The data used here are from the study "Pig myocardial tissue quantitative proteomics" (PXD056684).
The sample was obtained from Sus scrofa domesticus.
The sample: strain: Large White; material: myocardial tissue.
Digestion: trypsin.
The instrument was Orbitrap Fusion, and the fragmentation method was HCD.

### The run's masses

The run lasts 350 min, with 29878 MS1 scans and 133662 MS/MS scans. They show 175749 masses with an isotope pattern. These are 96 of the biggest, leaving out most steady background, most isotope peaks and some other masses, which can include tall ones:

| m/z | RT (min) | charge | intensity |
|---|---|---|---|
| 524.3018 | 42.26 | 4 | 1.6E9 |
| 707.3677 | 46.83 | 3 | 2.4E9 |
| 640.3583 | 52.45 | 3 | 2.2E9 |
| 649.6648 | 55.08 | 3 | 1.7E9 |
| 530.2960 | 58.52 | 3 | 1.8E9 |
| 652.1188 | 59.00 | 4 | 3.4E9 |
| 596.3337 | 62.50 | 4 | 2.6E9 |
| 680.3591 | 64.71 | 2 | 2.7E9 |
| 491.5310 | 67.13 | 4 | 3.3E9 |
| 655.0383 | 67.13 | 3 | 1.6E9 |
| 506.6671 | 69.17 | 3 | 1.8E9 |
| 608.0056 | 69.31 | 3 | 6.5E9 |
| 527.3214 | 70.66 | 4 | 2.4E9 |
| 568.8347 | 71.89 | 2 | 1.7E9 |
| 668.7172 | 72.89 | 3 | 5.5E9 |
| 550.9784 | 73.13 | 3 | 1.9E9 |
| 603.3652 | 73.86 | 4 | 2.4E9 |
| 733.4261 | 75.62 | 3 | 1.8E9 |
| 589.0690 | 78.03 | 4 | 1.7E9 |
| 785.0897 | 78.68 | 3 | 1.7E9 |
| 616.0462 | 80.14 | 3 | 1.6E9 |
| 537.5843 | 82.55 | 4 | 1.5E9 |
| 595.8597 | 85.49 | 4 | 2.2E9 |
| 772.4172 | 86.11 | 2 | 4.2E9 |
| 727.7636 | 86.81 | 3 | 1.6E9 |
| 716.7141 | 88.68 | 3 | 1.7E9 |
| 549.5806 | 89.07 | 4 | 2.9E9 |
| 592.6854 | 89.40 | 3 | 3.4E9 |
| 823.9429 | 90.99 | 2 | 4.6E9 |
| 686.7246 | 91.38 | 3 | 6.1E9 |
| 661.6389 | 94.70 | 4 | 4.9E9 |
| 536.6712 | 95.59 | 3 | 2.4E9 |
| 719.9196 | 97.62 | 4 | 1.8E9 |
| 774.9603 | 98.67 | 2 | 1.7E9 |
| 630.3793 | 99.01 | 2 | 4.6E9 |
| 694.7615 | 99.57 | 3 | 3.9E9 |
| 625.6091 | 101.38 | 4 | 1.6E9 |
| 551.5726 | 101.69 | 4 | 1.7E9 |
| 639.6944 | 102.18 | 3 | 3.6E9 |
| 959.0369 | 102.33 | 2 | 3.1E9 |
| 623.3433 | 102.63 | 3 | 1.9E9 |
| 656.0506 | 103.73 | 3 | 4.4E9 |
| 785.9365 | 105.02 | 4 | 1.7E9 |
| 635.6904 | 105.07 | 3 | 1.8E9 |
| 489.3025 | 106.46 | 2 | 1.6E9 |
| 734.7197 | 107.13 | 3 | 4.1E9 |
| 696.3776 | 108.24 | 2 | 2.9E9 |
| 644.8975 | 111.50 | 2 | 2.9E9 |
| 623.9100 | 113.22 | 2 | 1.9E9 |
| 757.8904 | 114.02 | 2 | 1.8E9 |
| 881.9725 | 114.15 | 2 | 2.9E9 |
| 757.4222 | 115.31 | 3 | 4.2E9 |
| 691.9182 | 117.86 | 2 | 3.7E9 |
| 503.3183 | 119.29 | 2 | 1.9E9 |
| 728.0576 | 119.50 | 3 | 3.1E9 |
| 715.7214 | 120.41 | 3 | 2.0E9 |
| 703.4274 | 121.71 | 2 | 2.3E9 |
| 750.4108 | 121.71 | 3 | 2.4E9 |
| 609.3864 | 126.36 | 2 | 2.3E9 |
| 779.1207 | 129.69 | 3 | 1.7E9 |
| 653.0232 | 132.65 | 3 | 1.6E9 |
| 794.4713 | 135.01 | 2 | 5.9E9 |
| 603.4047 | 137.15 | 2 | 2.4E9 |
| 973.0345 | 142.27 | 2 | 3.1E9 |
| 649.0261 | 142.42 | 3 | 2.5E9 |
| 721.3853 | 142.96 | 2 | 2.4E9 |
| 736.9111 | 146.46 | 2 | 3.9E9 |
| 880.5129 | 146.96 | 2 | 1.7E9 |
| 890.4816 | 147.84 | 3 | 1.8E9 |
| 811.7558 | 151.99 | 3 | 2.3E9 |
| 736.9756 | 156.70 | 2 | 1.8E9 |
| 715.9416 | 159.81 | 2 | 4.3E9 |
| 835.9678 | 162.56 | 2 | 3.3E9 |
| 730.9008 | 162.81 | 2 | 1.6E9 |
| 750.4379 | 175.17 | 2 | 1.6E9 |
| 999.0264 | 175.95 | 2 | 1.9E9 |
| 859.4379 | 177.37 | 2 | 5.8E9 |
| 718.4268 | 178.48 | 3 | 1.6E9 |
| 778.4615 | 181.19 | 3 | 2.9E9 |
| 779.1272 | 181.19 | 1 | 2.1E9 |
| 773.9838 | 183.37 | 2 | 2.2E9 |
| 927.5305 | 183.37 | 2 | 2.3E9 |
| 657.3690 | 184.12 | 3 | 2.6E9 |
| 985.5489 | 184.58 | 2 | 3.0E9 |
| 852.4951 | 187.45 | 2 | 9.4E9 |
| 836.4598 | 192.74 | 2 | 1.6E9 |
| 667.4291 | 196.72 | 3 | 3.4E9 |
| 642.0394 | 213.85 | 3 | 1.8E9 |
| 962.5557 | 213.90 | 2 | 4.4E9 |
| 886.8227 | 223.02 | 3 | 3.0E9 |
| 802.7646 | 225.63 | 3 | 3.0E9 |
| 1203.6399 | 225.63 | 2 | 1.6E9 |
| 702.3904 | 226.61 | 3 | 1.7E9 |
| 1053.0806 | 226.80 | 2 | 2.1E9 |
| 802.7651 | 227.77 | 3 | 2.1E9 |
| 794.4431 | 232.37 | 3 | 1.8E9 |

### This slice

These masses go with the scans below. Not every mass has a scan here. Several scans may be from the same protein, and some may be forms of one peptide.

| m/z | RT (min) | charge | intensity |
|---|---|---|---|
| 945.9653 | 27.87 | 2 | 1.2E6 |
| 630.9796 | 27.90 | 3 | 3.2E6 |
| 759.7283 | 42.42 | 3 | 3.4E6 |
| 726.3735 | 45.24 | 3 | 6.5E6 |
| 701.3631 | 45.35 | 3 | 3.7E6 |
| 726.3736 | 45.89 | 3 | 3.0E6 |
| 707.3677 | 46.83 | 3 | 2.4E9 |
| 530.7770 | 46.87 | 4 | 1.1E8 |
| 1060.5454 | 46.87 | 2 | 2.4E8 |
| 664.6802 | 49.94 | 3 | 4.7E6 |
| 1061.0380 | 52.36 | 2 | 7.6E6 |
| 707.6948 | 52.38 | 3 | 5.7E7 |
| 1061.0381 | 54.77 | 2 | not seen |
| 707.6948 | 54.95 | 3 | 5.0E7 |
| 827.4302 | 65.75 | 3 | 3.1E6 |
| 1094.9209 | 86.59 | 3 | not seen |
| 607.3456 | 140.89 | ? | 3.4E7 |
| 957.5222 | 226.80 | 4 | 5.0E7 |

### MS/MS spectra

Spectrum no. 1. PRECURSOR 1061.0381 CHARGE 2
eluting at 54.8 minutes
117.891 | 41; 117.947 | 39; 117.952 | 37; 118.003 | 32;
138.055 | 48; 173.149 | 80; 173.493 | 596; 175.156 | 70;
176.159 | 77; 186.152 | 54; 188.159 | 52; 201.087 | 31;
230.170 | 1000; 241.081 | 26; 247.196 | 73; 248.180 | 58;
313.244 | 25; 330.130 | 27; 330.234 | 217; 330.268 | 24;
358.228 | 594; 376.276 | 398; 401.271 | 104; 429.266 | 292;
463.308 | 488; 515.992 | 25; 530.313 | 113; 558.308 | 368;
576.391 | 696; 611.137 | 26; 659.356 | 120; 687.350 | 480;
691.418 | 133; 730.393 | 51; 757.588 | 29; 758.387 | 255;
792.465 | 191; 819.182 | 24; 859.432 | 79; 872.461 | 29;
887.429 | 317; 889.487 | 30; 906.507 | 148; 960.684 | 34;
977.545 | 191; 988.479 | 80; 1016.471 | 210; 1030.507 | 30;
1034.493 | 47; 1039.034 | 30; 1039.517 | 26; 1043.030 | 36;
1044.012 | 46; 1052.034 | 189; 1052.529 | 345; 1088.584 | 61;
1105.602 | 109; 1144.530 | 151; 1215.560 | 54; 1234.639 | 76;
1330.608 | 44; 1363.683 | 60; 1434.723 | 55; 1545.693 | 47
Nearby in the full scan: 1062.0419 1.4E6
Assignments: y1 +K(tmt) at 376.276; y2 +S at 463.308; y3 +L at 576.391; y4 +N(deam) at 691.418; y5 +T at 792.465; y6 +N at 906.507; y7 +A at 977.545; y8 +Q at 1105.602; y9 +E at 1234.639; y10 +E at 1363.683; y11 +A at 1434.723; b1 +(tmt)-Q at 358.228; b2 +A at 429.266; b3 +E at 558.308; b4 +E at 687.350; b5 +A at 758.387; b6 +E at 887.429; b7 +E at 1016.471; b8 +Q at 1144.530; b9 +A at 1215.560; b12 +NTN(deam) at 1545.693; y6-NH3 at 889.487; y8-NH3 at 1088.584; a1 at 330.234; a2 at 401.271; a3 at 530.313; a4 at 659.356; a5 at 730.393; a6 at 859.432; a7 at 988.479; prec-H2O++ at 1052.034; prec-NH3++ at 1052.529; int. AE at 201.087; int. AEE at 330.130; tag ion at 230.170
Peptide: (tmt)-QAEEAEEQANTN(deam)LSK(tmt)
Confidence: almost certain
Protein: Myosin-7 (MYH7, P79293)

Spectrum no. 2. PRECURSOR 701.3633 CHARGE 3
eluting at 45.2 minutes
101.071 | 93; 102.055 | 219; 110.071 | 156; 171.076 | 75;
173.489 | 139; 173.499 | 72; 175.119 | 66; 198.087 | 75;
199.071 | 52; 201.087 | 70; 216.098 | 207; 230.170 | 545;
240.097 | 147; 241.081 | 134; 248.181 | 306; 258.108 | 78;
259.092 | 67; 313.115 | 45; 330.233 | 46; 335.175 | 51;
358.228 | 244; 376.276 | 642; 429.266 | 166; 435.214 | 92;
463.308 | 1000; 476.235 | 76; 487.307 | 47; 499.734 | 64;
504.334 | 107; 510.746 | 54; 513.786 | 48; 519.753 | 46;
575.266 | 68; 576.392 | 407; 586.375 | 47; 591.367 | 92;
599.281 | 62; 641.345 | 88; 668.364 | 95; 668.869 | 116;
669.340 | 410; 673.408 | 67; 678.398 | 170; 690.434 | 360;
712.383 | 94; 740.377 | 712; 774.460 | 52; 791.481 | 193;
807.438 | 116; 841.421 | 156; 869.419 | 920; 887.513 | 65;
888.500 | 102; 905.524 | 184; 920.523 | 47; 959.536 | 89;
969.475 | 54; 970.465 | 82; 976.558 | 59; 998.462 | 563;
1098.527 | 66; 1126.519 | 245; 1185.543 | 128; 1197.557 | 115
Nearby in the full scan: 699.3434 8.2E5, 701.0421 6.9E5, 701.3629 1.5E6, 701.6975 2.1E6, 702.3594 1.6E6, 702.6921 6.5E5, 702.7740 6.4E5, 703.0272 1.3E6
Assignments: y1 +K(tmt) at 376.276; y2 +S at 463.308; y3 +L at 576.392; y4 +N at 690.434; y5 +T at 791.481; y6 +N at 905.524; y7 +A at 976.558; b1 +(tmt)-Q at 358.228; b2 +A at 429.266; b4 +E(-h2o)E at 669.340; b5 +A at 740.377; b6 +E at 869.419; b7 +E at 998.462; b8 +Q at 1126.519; b9 +A at 1197.557; y4-NH3 at 673.408; y5-NH3 at 774.460; y6-H2O at 887.513; y6-NH3 at 888.500; y7-NH3 at 959.536; a1 at 330.233; a4 at 641.345; a5 at 712.383; a6 at 841.421; a7 at 970.465; a8 at 1098.527; int. NT-H2O at 198.087; int. EA at 201.087; int. NT at 216.098; int. EQ-H2O at 240.097; int. E(-h2o)E at 241.081; int. EQ at 258.108; int. EE at 259.092; immonium Q at 101.071; immonium E at 102.055; tag ion at 230.170
Peptide: (tmt)-QAE(-h2o)EAEEQANTNLSK(tmt)
Confidence: about even
Alternatives: (tmt)-QAEE(-h2o)AEEQANTNLSK(tmt) [about even]
The doubt is over which residue is modified.
Protein: Myosin-7 (MYH7, P79293)

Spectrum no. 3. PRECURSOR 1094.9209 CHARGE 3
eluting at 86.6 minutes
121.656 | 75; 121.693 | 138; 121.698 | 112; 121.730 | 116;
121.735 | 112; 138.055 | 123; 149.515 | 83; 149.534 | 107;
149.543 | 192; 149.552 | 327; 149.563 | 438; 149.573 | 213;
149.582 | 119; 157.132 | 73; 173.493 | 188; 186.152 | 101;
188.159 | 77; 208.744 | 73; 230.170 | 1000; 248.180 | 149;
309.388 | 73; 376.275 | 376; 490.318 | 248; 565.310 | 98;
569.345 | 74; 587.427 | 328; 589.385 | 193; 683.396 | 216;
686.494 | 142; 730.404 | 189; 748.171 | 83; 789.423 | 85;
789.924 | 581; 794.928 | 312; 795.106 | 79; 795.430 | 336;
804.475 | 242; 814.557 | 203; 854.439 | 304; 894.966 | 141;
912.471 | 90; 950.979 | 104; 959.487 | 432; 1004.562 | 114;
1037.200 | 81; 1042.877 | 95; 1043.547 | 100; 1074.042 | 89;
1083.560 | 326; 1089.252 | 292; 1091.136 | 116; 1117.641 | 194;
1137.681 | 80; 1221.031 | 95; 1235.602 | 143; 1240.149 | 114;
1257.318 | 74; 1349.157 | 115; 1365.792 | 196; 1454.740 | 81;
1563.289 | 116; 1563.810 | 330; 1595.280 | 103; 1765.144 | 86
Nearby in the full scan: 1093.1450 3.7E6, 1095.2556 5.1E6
Assignments: y1 +K(tmt) at 376.275; y2 +N at 490.318; y3 +V at 589.385; y5 +SQ at 804.475; y7 +AE at 1004.562; y8 +I at 1117.641; y11++ +RAD at 730.404; y12++ +E at 794.928; y14++ +AE at 894.966; y15++ +E at 959.487; b1 +(tmt)-K(tmt) at 587.427; b2 +V at 686.494; b3 +Q at 814.557; b5 +H(cam)E at 1137.681; b5++ at 569.345; b7 +LD at 1365.792; b7++ at 683.396; b11++ at 912.471; b14++ +RAD at 1083.560; b17++ +IAE at 1240.149; y15-NH3++ at 950.979; prec-NH3+++ at 1089.252; tag ion at 230.170; y12++ 13C at 795.430
Peptide: (tmt)-K(tmt)VQH(cam)ELDEAEERADIAESQVNK(tmt)
Confidence: more likely than not
Protein: Myosin-7 (MYH7, P79293), if the peptide is right

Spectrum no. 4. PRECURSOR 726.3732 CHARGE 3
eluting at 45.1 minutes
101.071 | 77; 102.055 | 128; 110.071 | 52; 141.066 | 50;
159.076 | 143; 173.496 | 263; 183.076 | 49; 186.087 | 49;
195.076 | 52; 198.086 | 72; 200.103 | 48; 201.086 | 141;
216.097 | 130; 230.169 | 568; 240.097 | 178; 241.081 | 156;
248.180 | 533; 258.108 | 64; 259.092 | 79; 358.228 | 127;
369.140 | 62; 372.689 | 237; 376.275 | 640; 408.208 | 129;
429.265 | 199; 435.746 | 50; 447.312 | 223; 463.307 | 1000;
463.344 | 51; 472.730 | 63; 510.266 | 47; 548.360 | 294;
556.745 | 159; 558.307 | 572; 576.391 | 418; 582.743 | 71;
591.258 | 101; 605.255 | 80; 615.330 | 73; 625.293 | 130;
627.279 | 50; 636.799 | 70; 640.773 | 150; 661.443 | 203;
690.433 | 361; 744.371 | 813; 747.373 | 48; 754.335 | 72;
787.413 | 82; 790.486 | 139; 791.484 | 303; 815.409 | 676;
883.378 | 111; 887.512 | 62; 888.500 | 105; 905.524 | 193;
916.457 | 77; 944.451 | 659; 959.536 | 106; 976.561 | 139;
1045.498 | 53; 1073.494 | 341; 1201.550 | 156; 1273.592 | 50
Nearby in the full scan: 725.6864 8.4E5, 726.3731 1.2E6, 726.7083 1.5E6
Against scan 1, this peptide measures about 56.04 Da heavier. Recurring here: scan 1's b1, b2, b3, y1, y2 and y3.
Assignments: y1 +K(tmt) at 376.275; y2 +S at 463.307; y3 +L at 576.391; y4 +N at 690.433; y5 +T at 791.484; y6 +N at 905.524; y7 +A at 976.561; b1 +(tmt)-Q at 358.228; b2 +A at 429.265; b3 +E at 558.307; b4 +E(cam) at 744.371; b5 +A at 815.409; b6 +E at 944.451; b7 +E at 1073.494; b8 +Q at 1201.550; y6-H2O at 887.512; y6-NH3 at 888.500; y7-NH3 at 959.536; a5 at 787.413; a6 at 916.457; a7 at 1045.498; int. AE-H2O at 183.076; int. AN at 186.087; int. NT-H2O at 198.086; int. QA at 200.103; int. AE at 201.086; int. NT at 216.097; int. E(cam)A-H2O at 240.097; int. EE-H2O at 241.081; int. E(cam)A at 258.108; int. EE at 259.092; immonium Q at 101.071; immonium E at 102.055; tag ion at 230.169
Peptide: (tmt)-QAEE(cam)AEEQANTNLSK(tmt)
Confidence: more likely than not
Alternatives: (tmt)-QAE(cam)EAEEQANTNLSK(tmt) [less likely]
The doubt is over which residue is modified.
Protein: Myosin-7 (MYH7, P79293), if the peptide is right

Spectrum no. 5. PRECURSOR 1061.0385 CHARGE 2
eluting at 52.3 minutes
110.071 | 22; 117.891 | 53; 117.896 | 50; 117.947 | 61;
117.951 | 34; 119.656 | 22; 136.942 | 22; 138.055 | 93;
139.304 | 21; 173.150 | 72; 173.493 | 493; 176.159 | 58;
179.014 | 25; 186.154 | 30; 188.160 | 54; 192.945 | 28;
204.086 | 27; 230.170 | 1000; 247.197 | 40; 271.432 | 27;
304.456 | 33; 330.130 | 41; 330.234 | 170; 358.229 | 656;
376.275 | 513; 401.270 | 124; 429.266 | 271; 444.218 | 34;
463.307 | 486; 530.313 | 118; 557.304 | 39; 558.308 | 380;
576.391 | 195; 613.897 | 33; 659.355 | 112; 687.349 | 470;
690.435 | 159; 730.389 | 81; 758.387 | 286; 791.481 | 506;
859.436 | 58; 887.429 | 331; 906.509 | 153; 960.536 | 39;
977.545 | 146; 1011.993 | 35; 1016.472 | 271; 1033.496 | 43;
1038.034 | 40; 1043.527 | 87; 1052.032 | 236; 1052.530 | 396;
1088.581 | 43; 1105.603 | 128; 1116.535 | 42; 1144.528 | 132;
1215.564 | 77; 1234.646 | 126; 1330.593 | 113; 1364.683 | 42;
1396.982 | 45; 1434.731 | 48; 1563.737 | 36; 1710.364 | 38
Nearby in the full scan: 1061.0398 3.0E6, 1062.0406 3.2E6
The same precursor as scan 1, but 2 min earlier. A modification may sit on another residue here, which would move the fragments between the two sites. The peaks in common include that scan's y1, y2, y3, y6, y7, y8, y9 and y11.
Assignments: y1 +K(tmt) at 376.275; y2 +S at 463.307; y3 +L at 576.391; y4 +N at 690.435; y5 +T at 791.481; y6 +N(deam) at 906.509; y7 +A at 977.545; y8 +Q at 1105.603; y9 +E at 1234.646; y11 +AE at 1434.731; b1 +(tmt)-Q at 358.229; b2 +A at 429.266; b3 +E at 558.308; b4 +E at 687.349; b5 +A at 758.387; b6 +E at 887.429; b7 +E at 1016.472; b8 +Q at 1144.528; b9 +A at 1215.564; b10 +N(deam) at 1330.593; y8-NH3 at 1088.581; a1 at 330.234; a2 at 401.270; a3 at 530.313; a4 at 659.355; a5 at 730.389; a6 at 859.436; a8 at 1116.535; prec-H2O++ at 1052.032; prec-NH3++ at 1052.530; int. AEE at 330.130; tag ion at 230.170
Peptide: (tmt)-QAEEAEEQAN(deam)TNLSK(tmt)
Confidence: almost certain
Protein: Myosin-7 (MYH7, P79293)

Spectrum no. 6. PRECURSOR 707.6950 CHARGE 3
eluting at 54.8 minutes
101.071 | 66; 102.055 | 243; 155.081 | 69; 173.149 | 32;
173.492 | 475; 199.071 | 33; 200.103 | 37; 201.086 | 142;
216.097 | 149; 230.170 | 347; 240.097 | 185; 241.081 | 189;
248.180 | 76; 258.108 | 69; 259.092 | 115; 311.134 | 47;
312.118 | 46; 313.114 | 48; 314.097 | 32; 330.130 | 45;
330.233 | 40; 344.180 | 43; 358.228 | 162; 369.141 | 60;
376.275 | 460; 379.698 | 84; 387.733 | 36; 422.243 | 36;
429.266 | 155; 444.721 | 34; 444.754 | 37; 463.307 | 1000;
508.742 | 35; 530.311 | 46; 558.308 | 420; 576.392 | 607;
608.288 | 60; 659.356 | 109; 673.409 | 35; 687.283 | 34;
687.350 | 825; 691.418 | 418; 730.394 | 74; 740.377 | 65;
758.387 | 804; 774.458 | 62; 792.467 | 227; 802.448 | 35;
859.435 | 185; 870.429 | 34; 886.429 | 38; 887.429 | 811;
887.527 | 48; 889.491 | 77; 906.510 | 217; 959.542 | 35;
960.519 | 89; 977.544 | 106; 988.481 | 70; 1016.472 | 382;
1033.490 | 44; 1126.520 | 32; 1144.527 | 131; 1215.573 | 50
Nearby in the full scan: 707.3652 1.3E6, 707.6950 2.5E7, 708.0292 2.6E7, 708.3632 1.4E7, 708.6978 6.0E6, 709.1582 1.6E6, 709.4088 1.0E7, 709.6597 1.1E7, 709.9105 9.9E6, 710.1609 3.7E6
Same neutral mass as scan 5, at another charge, but 3 min later. A modification may sit on another residue here, which would move the fragments between the two sites. Shared peaks include that scan's b7, b8, b9, y1, y2, y3, y6 and y7.
Assignments: y1 +K(tmt) at 376.275; y2 +S at 463.307; y3 +L at 576.392; y4 +N(deam) at 691.418; y5 +T at 792.467; y6 +N at 906.510; y7 +A at 977.544; b1 +(tmt)-Q at 358.228; b2 +A at 429.266; b3 +E at 558.308; b4 +E at 687.350; b5 +A at 758.387; b6 +E at 887.429; b7 +E at 1016.472; b8 +Q at 1144.527; b9 +A at 1215.573; y4-H2O at 673.409; y5-H2O at 774.458; y5-H2O++ at 387.733; y6-H2O++ at 444.754; y7-H2O at 959.542; y7-NH3 at 960.519; b5-H2O at 740.377; b8-H2O at 1126.520; a1 at 330.233; a3 at 530.311; a4 at 659.356; a5 at 730.394; a6 at 859.435; a7 at 988.481; int. QA at 200.103; int. AE at 201.086; int. NT at 216.097; int. EQ-H2O at 240.097; int. EE-H2O at 241.081; int. EQ at 258.108; int. EE at 259.092; int. AEE-H2O at 312.118; int. AEE at 330.130; immonium Q at 101.071; immonium E at 102.055; tag ion at 230.170
Peptide: (tmt)-QAEEAEEQANTN(deam)LSK(tmt)
Confidence: almost certain
Protein: Myosin-7 (MYH7, P79293)

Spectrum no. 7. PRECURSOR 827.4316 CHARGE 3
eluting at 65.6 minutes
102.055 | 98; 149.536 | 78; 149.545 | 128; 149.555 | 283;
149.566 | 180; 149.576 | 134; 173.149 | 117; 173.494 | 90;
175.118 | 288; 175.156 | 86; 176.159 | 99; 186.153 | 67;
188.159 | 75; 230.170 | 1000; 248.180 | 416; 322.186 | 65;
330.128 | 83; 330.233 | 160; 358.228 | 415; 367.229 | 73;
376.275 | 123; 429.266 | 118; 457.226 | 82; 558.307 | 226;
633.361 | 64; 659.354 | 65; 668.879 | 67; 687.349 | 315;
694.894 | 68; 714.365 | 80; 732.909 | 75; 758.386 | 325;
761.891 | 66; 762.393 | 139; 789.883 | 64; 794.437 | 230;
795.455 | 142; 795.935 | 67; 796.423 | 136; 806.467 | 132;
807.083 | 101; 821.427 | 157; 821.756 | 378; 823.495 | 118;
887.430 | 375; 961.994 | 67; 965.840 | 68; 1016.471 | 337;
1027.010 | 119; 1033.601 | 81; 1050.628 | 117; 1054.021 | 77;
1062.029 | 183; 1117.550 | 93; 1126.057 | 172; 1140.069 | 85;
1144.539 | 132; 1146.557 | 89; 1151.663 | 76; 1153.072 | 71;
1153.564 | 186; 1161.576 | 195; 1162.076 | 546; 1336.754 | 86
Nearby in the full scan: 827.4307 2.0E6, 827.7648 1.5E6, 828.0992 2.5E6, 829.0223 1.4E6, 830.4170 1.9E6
Assignments: no assignments
Peptide: not identified

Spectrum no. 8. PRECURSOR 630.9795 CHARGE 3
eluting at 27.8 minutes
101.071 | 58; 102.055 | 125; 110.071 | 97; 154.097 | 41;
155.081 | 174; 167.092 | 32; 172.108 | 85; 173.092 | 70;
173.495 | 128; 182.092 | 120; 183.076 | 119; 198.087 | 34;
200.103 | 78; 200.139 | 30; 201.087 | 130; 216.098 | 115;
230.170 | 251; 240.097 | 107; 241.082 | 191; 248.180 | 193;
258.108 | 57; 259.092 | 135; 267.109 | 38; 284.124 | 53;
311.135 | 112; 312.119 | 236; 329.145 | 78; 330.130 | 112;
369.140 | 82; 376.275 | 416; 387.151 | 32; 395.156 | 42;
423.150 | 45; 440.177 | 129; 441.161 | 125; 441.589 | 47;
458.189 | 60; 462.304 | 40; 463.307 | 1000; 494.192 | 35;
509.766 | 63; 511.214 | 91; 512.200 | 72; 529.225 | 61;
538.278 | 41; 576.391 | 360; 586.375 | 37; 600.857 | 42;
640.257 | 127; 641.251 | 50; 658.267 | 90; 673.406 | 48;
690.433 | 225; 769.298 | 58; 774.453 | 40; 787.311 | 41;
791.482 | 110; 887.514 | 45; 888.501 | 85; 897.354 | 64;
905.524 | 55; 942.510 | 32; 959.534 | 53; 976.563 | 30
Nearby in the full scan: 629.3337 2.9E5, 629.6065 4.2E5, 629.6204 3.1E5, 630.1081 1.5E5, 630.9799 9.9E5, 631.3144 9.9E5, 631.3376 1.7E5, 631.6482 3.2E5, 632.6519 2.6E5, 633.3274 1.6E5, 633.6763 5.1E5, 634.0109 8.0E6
Compared with scan 1, this peptide measures about 230.14 Da lighter. Recurring here: scan 1's y1, y2 and y3.
Assignments: y1 +K(tmt) at 376.275; y2 +S at 463.307; y3 +L at 576.391; y4 +N at 690.433; y5 +T at 791.482; y6 +N at 905.524; y7 +A at 976.563; b2 +QA at 200.103; b3 +E at 329.145; b4 +E at 458.189; b5 +A at 529.225; b6 +E at 658.267; b7 +E at 787.311; y4-NH3 at 673.406; y5-NH3 at 774.453; y6-H2O at 887.514; y6-NH3 at 888.501; y7-NH3 at 959.534; b2-H2O at 182.092; b2-NH3 at 183.076; b3-H2O at 311.135; b3-NH3 at 312.119; b4-H2O at 440.177; b4-NH3 at 441.161; b5-H2O at 511.214; b5-NH3 at 512.200; b6-H2O at 640.257; b7-H2O at 769.298; b8-H2O at 897.354; a1 at 101.071; a2 at 172.108; int. AE-CO at 173.092; int. NT-H2O at 198.087; int. AE at 201.087; int. NT at 216.098; int. EQ-H2O at 240.097; int. EE-H2O at 241.082; int. EQ at 258.108; int. EE at 259.092; int. AEE at 330.130; int. EEQ-H2O at 369.140; int. EEQ at 387.151; immonium E at 102.055; tag ion at 230.170
Peptide: QAEEAEEQANTNLSK(tmt)
Confidence: almost certain
Protein: Myosin-7 (MYH7, P79293)

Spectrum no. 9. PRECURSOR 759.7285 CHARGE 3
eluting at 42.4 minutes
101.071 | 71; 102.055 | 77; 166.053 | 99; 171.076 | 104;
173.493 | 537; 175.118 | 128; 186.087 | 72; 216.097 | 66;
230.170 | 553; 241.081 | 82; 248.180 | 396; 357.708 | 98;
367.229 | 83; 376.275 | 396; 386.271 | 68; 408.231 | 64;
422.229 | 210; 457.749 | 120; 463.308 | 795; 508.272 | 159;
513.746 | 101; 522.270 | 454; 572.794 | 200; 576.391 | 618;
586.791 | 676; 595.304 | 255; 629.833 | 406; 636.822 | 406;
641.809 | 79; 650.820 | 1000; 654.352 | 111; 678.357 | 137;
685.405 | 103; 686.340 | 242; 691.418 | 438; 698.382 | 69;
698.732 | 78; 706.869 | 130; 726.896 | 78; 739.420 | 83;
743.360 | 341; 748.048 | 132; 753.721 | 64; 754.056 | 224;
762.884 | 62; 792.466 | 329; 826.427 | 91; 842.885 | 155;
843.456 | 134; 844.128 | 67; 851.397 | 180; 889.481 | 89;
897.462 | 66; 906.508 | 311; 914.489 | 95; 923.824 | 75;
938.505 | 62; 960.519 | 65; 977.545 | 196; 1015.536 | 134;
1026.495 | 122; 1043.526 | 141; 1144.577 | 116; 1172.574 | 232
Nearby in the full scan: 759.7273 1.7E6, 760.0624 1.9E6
Compared with scan 6, the neutral mass is about 156.10 Da heavier. The peaks in common include scan 6's y1, y2, y3, y4, y5, y6 and y7. Moved by the same mass: scan 6's b4 to 843.456 (b5 here), b5 to 914.489 (b6 here), b6 to 1043.526 (b7 here), b7 to 1172.574 (b8 here).
Assignments: y1 +K(tmt) at 376.275; y2 +S at 463.308; y3 +L at 576.391; y4 +N(deam) at 691.418; y5 +T at 792.466; y6 +N at 906.508; y7 +A at 977.545; b1 +(tmt)-R at 386.271; b4++ +QAE at 357.708; b5 +E at 843.456; b5++ at 422.229; b6 +A at 914.489; b6++ at 457.749; b7 +E at 1043.526; b7++ at 522.270; b8 +E at 1172.574; b8++ at 586.791; b9++ +Q at 650.820; b10++ +A at 686.340; b11++ +N at 743.360; b13++ +TN(deam) at 851.397; y6-NH3 at 889.481; y7-NH3 at 960.519; b5-NH3 at 826.427; b6-NH3 at 897.462; b9-H2O++ at 641.809; b13-NH3++ at 842.885; a7 at 1015.536; a8 at 1144.577; prec-H2O+++ at 753.721; prec-NH3+++ at 754.056; int. AN at 186.087; int. NT at 216.097; immonium Q at 101.071; immonium E at 102.055; tag ion at 230.170
Peptide: (tmt)-RQAEEAEEQANTN(deam)LSK(tmt)
Confidence: almost certain
Protein: Myosin-7 (MYH7, P79293)

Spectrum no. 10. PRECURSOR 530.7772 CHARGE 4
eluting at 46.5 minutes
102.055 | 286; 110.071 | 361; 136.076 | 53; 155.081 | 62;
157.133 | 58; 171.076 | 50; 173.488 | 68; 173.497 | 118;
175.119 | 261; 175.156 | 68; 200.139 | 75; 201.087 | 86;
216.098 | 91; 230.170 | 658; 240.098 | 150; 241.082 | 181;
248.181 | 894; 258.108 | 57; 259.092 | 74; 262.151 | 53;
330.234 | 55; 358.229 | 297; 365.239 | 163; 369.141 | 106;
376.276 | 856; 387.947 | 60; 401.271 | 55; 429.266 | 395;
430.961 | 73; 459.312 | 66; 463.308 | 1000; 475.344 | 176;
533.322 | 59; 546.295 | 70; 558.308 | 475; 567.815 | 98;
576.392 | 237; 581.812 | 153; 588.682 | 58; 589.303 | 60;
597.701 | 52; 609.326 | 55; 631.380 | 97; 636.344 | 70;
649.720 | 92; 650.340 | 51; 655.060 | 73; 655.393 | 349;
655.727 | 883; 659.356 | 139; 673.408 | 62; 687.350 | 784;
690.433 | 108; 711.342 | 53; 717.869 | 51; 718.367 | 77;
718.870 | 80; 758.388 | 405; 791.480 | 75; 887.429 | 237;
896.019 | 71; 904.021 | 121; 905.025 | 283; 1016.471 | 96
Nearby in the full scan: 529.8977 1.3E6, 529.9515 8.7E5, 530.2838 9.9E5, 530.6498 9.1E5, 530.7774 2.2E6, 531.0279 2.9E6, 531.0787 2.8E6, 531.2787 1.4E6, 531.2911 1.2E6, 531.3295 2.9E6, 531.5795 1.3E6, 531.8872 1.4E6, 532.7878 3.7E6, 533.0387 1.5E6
Against scan 8, this peptide measures about 229.16 Da heavier. Shared peaks include that scan's y1, y2, y3, y4 and y5. Moved by the same mass: that scan's b2 to 429.266, b3 to 558.308, b4 to 687.350, b5 to 758.388, b6 to 887.429.
Assignments: y1 +K(tmt) at 376.276; y2 +S at 463.308; y3 +L at 576.392; y4 +N at 690.433; y5 +T at 791.480; b1 +(tmt)-Q at 358.229; b2 +A at 429.266; b3 +E at 558.308; b4 +E at 687.350; b5 +A at 758.388; b6 +E at 887.429; b7 +E at 1016.471; y4-NH3 at 673.408; a1 at 330.234; a2 at 401.271; a4 at 659.356; int. AE at 201.087; int. NT at 216.098; int. EQ-H2O at 240.098; int. EE-H2O at 241.082; int. EQ at 258.108; int. EE at 259.092; immonium E at 102.055; tag ion at 230.170
Peptide: (tmt)-QAEEAEEQANTNLSK(tmt)
Confidence: almost certain
Protein: Myosin-7 (MYH7, P79293)

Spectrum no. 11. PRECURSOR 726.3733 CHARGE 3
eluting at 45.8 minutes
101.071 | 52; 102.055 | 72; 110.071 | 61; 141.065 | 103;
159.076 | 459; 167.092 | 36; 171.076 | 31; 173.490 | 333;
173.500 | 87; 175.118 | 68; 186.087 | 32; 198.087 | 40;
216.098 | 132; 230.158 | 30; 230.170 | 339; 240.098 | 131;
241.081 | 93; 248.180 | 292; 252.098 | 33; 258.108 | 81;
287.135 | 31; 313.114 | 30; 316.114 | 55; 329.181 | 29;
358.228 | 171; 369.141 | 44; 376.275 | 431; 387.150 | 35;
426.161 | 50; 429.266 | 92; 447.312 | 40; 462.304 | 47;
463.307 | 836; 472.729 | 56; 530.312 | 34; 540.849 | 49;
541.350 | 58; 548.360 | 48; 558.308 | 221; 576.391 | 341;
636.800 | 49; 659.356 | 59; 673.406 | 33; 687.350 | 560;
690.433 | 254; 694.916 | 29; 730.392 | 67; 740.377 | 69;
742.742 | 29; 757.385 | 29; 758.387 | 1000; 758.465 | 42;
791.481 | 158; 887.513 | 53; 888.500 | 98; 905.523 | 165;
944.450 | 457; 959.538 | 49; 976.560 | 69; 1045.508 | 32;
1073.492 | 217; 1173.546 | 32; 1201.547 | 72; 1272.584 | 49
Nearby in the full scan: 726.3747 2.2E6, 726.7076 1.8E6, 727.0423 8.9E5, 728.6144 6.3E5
Compared with scan 10, the neutral mass is about 57.02 Da heavier. Shared peaks include scan 10's b3, b4, b5, y1, y2, y3, y4 and y5. Shifted by that mass: scan 10's b6 to 944.450, b7 to 1073.492.
Assignments: y1 +K(tmt) at 376.275; y2 +S at 463.307; y3 +L at 576.391; y4 +N at 690.433; y5 +T at 791.481; y6 +N at 905.523; y7 +A at 976.560; b1 +(tmt)-Q at 358.228; b2 +A at 429.266; b3 +E at 558.308; b4 +E at 687.350; b5 +A at 758.387; b6 +E(cam) at 944.450; b7 +E at 1073.492; b8 +Q at 1201.547; b9 +A at 1272.584; y4-NH3 at 673.406; y6-H2O at 887.513; y6-NH3 at 888.500; y7-NH3 at 959.538; b5-H2O at 740.377; a3 at 530.312; a4 at 659.356; a5 at 730.392; int. AN at 186.087; int. NT-H2O at 198.087; int. NT at 216.098; int. AE(cam)-H2O at 240.098; int. AE(cam) at 258.108; int. ANT at 287.135; int. E(cam)E at 316.114; int. TNL at 329.181; int. EAE(cam)-H2O at 369.141; int. EAE(cam) at 387.150; immonium Q at 101.071; immonium E at 102.055; tag ion at 230.170
Peptide: (tmt)-QAEEAE(cam)EQANTNLSK(tmt)
Confidence: highly likely
Protein: Myosin-7 (MYH7, P79293)

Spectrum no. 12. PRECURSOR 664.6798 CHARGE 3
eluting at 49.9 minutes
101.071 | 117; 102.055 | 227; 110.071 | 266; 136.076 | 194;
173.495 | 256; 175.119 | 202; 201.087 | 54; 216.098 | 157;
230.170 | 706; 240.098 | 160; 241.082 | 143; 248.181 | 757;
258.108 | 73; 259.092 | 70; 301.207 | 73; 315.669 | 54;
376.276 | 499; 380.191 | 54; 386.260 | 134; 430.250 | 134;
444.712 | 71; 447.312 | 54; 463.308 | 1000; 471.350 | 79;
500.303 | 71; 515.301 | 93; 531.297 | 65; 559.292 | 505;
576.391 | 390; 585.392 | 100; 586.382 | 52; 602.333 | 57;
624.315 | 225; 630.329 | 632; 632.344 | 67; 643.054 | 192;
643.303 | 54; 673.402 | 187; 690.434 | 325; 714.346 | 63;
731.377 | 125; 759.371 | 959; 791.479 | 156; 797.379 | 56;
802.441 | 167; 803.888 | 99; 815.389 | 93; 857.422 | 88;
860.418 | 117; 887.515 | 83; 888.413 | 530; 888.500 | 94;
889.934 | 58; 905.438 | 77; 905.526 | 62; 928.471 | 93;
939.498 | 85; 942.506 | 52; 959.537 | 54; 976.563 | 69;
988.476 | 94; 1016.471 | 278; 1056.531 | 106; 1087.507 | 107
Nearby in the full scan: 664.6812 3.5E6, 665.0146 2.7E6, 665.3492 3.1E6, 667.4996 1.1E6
Relative to scan 8, this peptide measures about 101.10 Da heavier. Recurring here: scan 8's y1, y2, y3, y4, y5, y6 and y7. Moved by the same mass: that scan's b2 to 301.207 (b1 here), b3 to 430.250 (b2 here), b4 to 559.292 (b3 here), b5 to 630.329 (b4 here), b6 to 759.371 (b5 here).
Assignments: y1 +K(tmt) at 376.276; y2 +S at 463.308; y3 +L at 576.391; y4 +N at 690.434; y5 +T at 791.479; y6 +N at 905.526; y7 +A at 976.563; b1 +(tmt)-A at 301.207; b2 +E at 430.250; b3 +E at 559.292; b4 +A at 630.329; b5 +E at 759.371; b6 +E at 888.413; b7 +Q at 1016.471; b8 +A at 1087.507; y4-NH3 at 673.402; y6-H2O at 887.515; y6-NH3 at 888.500; y7-NH3 at 959.537; a3 at 531.297; a4 at 602.333; a5 at 731.377; a6 at 860.418; a7 at 988.476; int. EA at 201.087; int. NT at 216.098; int. EQ-H2O at 240.098; int. EE-H2O at 241.082; int. EQ at 258.108; int. EE at 259.092; immonium Q at 101.071; immonium E at 102.055; tag ion at 230.170
Peptide: (tmt)-AEEAEEQANTNLSK(tmt)
Confidence: almost certain
Protein: Myosin-7 (MYH7, P79293)

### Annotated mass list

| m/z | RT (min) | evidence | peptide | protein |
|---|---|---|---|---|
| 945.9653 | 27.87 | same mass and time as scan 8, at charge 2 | QAEEAEEQANTNLSK(tmt) | MYH7 |
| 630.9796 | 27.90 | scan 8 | QAEEAEEQANTNLSK(tmt) | MYH7 |
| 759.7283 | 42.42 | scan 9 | (tmt)-RQAEEAEEQANTN(deam)LSK(tmt) | MYH7 |
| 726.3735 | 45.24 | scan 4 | (tmt)-QAEE(cam)AEEQANTNLSK(tmt) (uncertain) | MYH7, if the peptide is right |
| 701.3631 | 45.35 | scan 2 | (tmt)-QAE(-h2o)EAEEQANTNLSK(tmt) (site uncertain) | MYH7 |
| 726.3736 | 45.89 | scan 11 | (tmt)-QAEEAE(cam)EQANTNLSK(tmt) | MYH7 |
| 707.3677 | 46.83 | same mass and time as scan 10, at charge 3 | (tmt)-QAEEAEEQANTNLSK(tmt) | MYH7 |
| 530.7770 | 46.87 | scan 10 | (tmt)-QAEEAEEQANTNLSK(tmt) | MYH7 |
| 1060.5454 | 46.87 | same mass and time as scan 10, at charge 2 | (tmt)-QAEEAEEQANTNLSK(tmt) | MYH7 |
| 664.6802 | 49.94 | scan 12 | (tmt)-AEEAEEQANTNLSK(tmt) | MYH7 |
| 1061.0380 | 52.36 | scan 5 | (tmt)-QAEEAEEQAN(deam)TNLSK(tmt) | MYH7 |
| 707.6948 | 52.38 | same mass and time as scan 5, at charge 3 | (tmt)-QAEEAEEQAN(deam)TNLSK(tmt) | MYH7 |
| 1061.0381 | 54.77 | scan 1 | (tmt)-QAEEAEEQANTN(deam)LSK(tmt) | MYH7 |
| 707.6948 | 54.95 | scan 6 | (tmt)-QAEEAEEQANTN(deam)LSK(tmt) | MYH7 |
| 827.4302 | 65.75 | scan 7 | unknown | - |
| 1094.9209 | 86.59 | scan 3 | (tmt)-K(tmt)VQH(cam)ELDEAEERADIAESQVNK(tmt) (uncertain) | MYH7, if the peptide is right |
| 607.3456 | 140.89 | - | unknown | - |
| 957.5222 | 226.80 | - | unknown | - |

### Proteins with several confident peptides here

- Scans 1, 2, 5, 6, 8, 9, 10, 11 and 12: 3 peptides of Myosin-7 (MYH7, P79293). These scans cover residues 1880-1895 of its 1935 residues. Scans 3 and 4 may belong here too.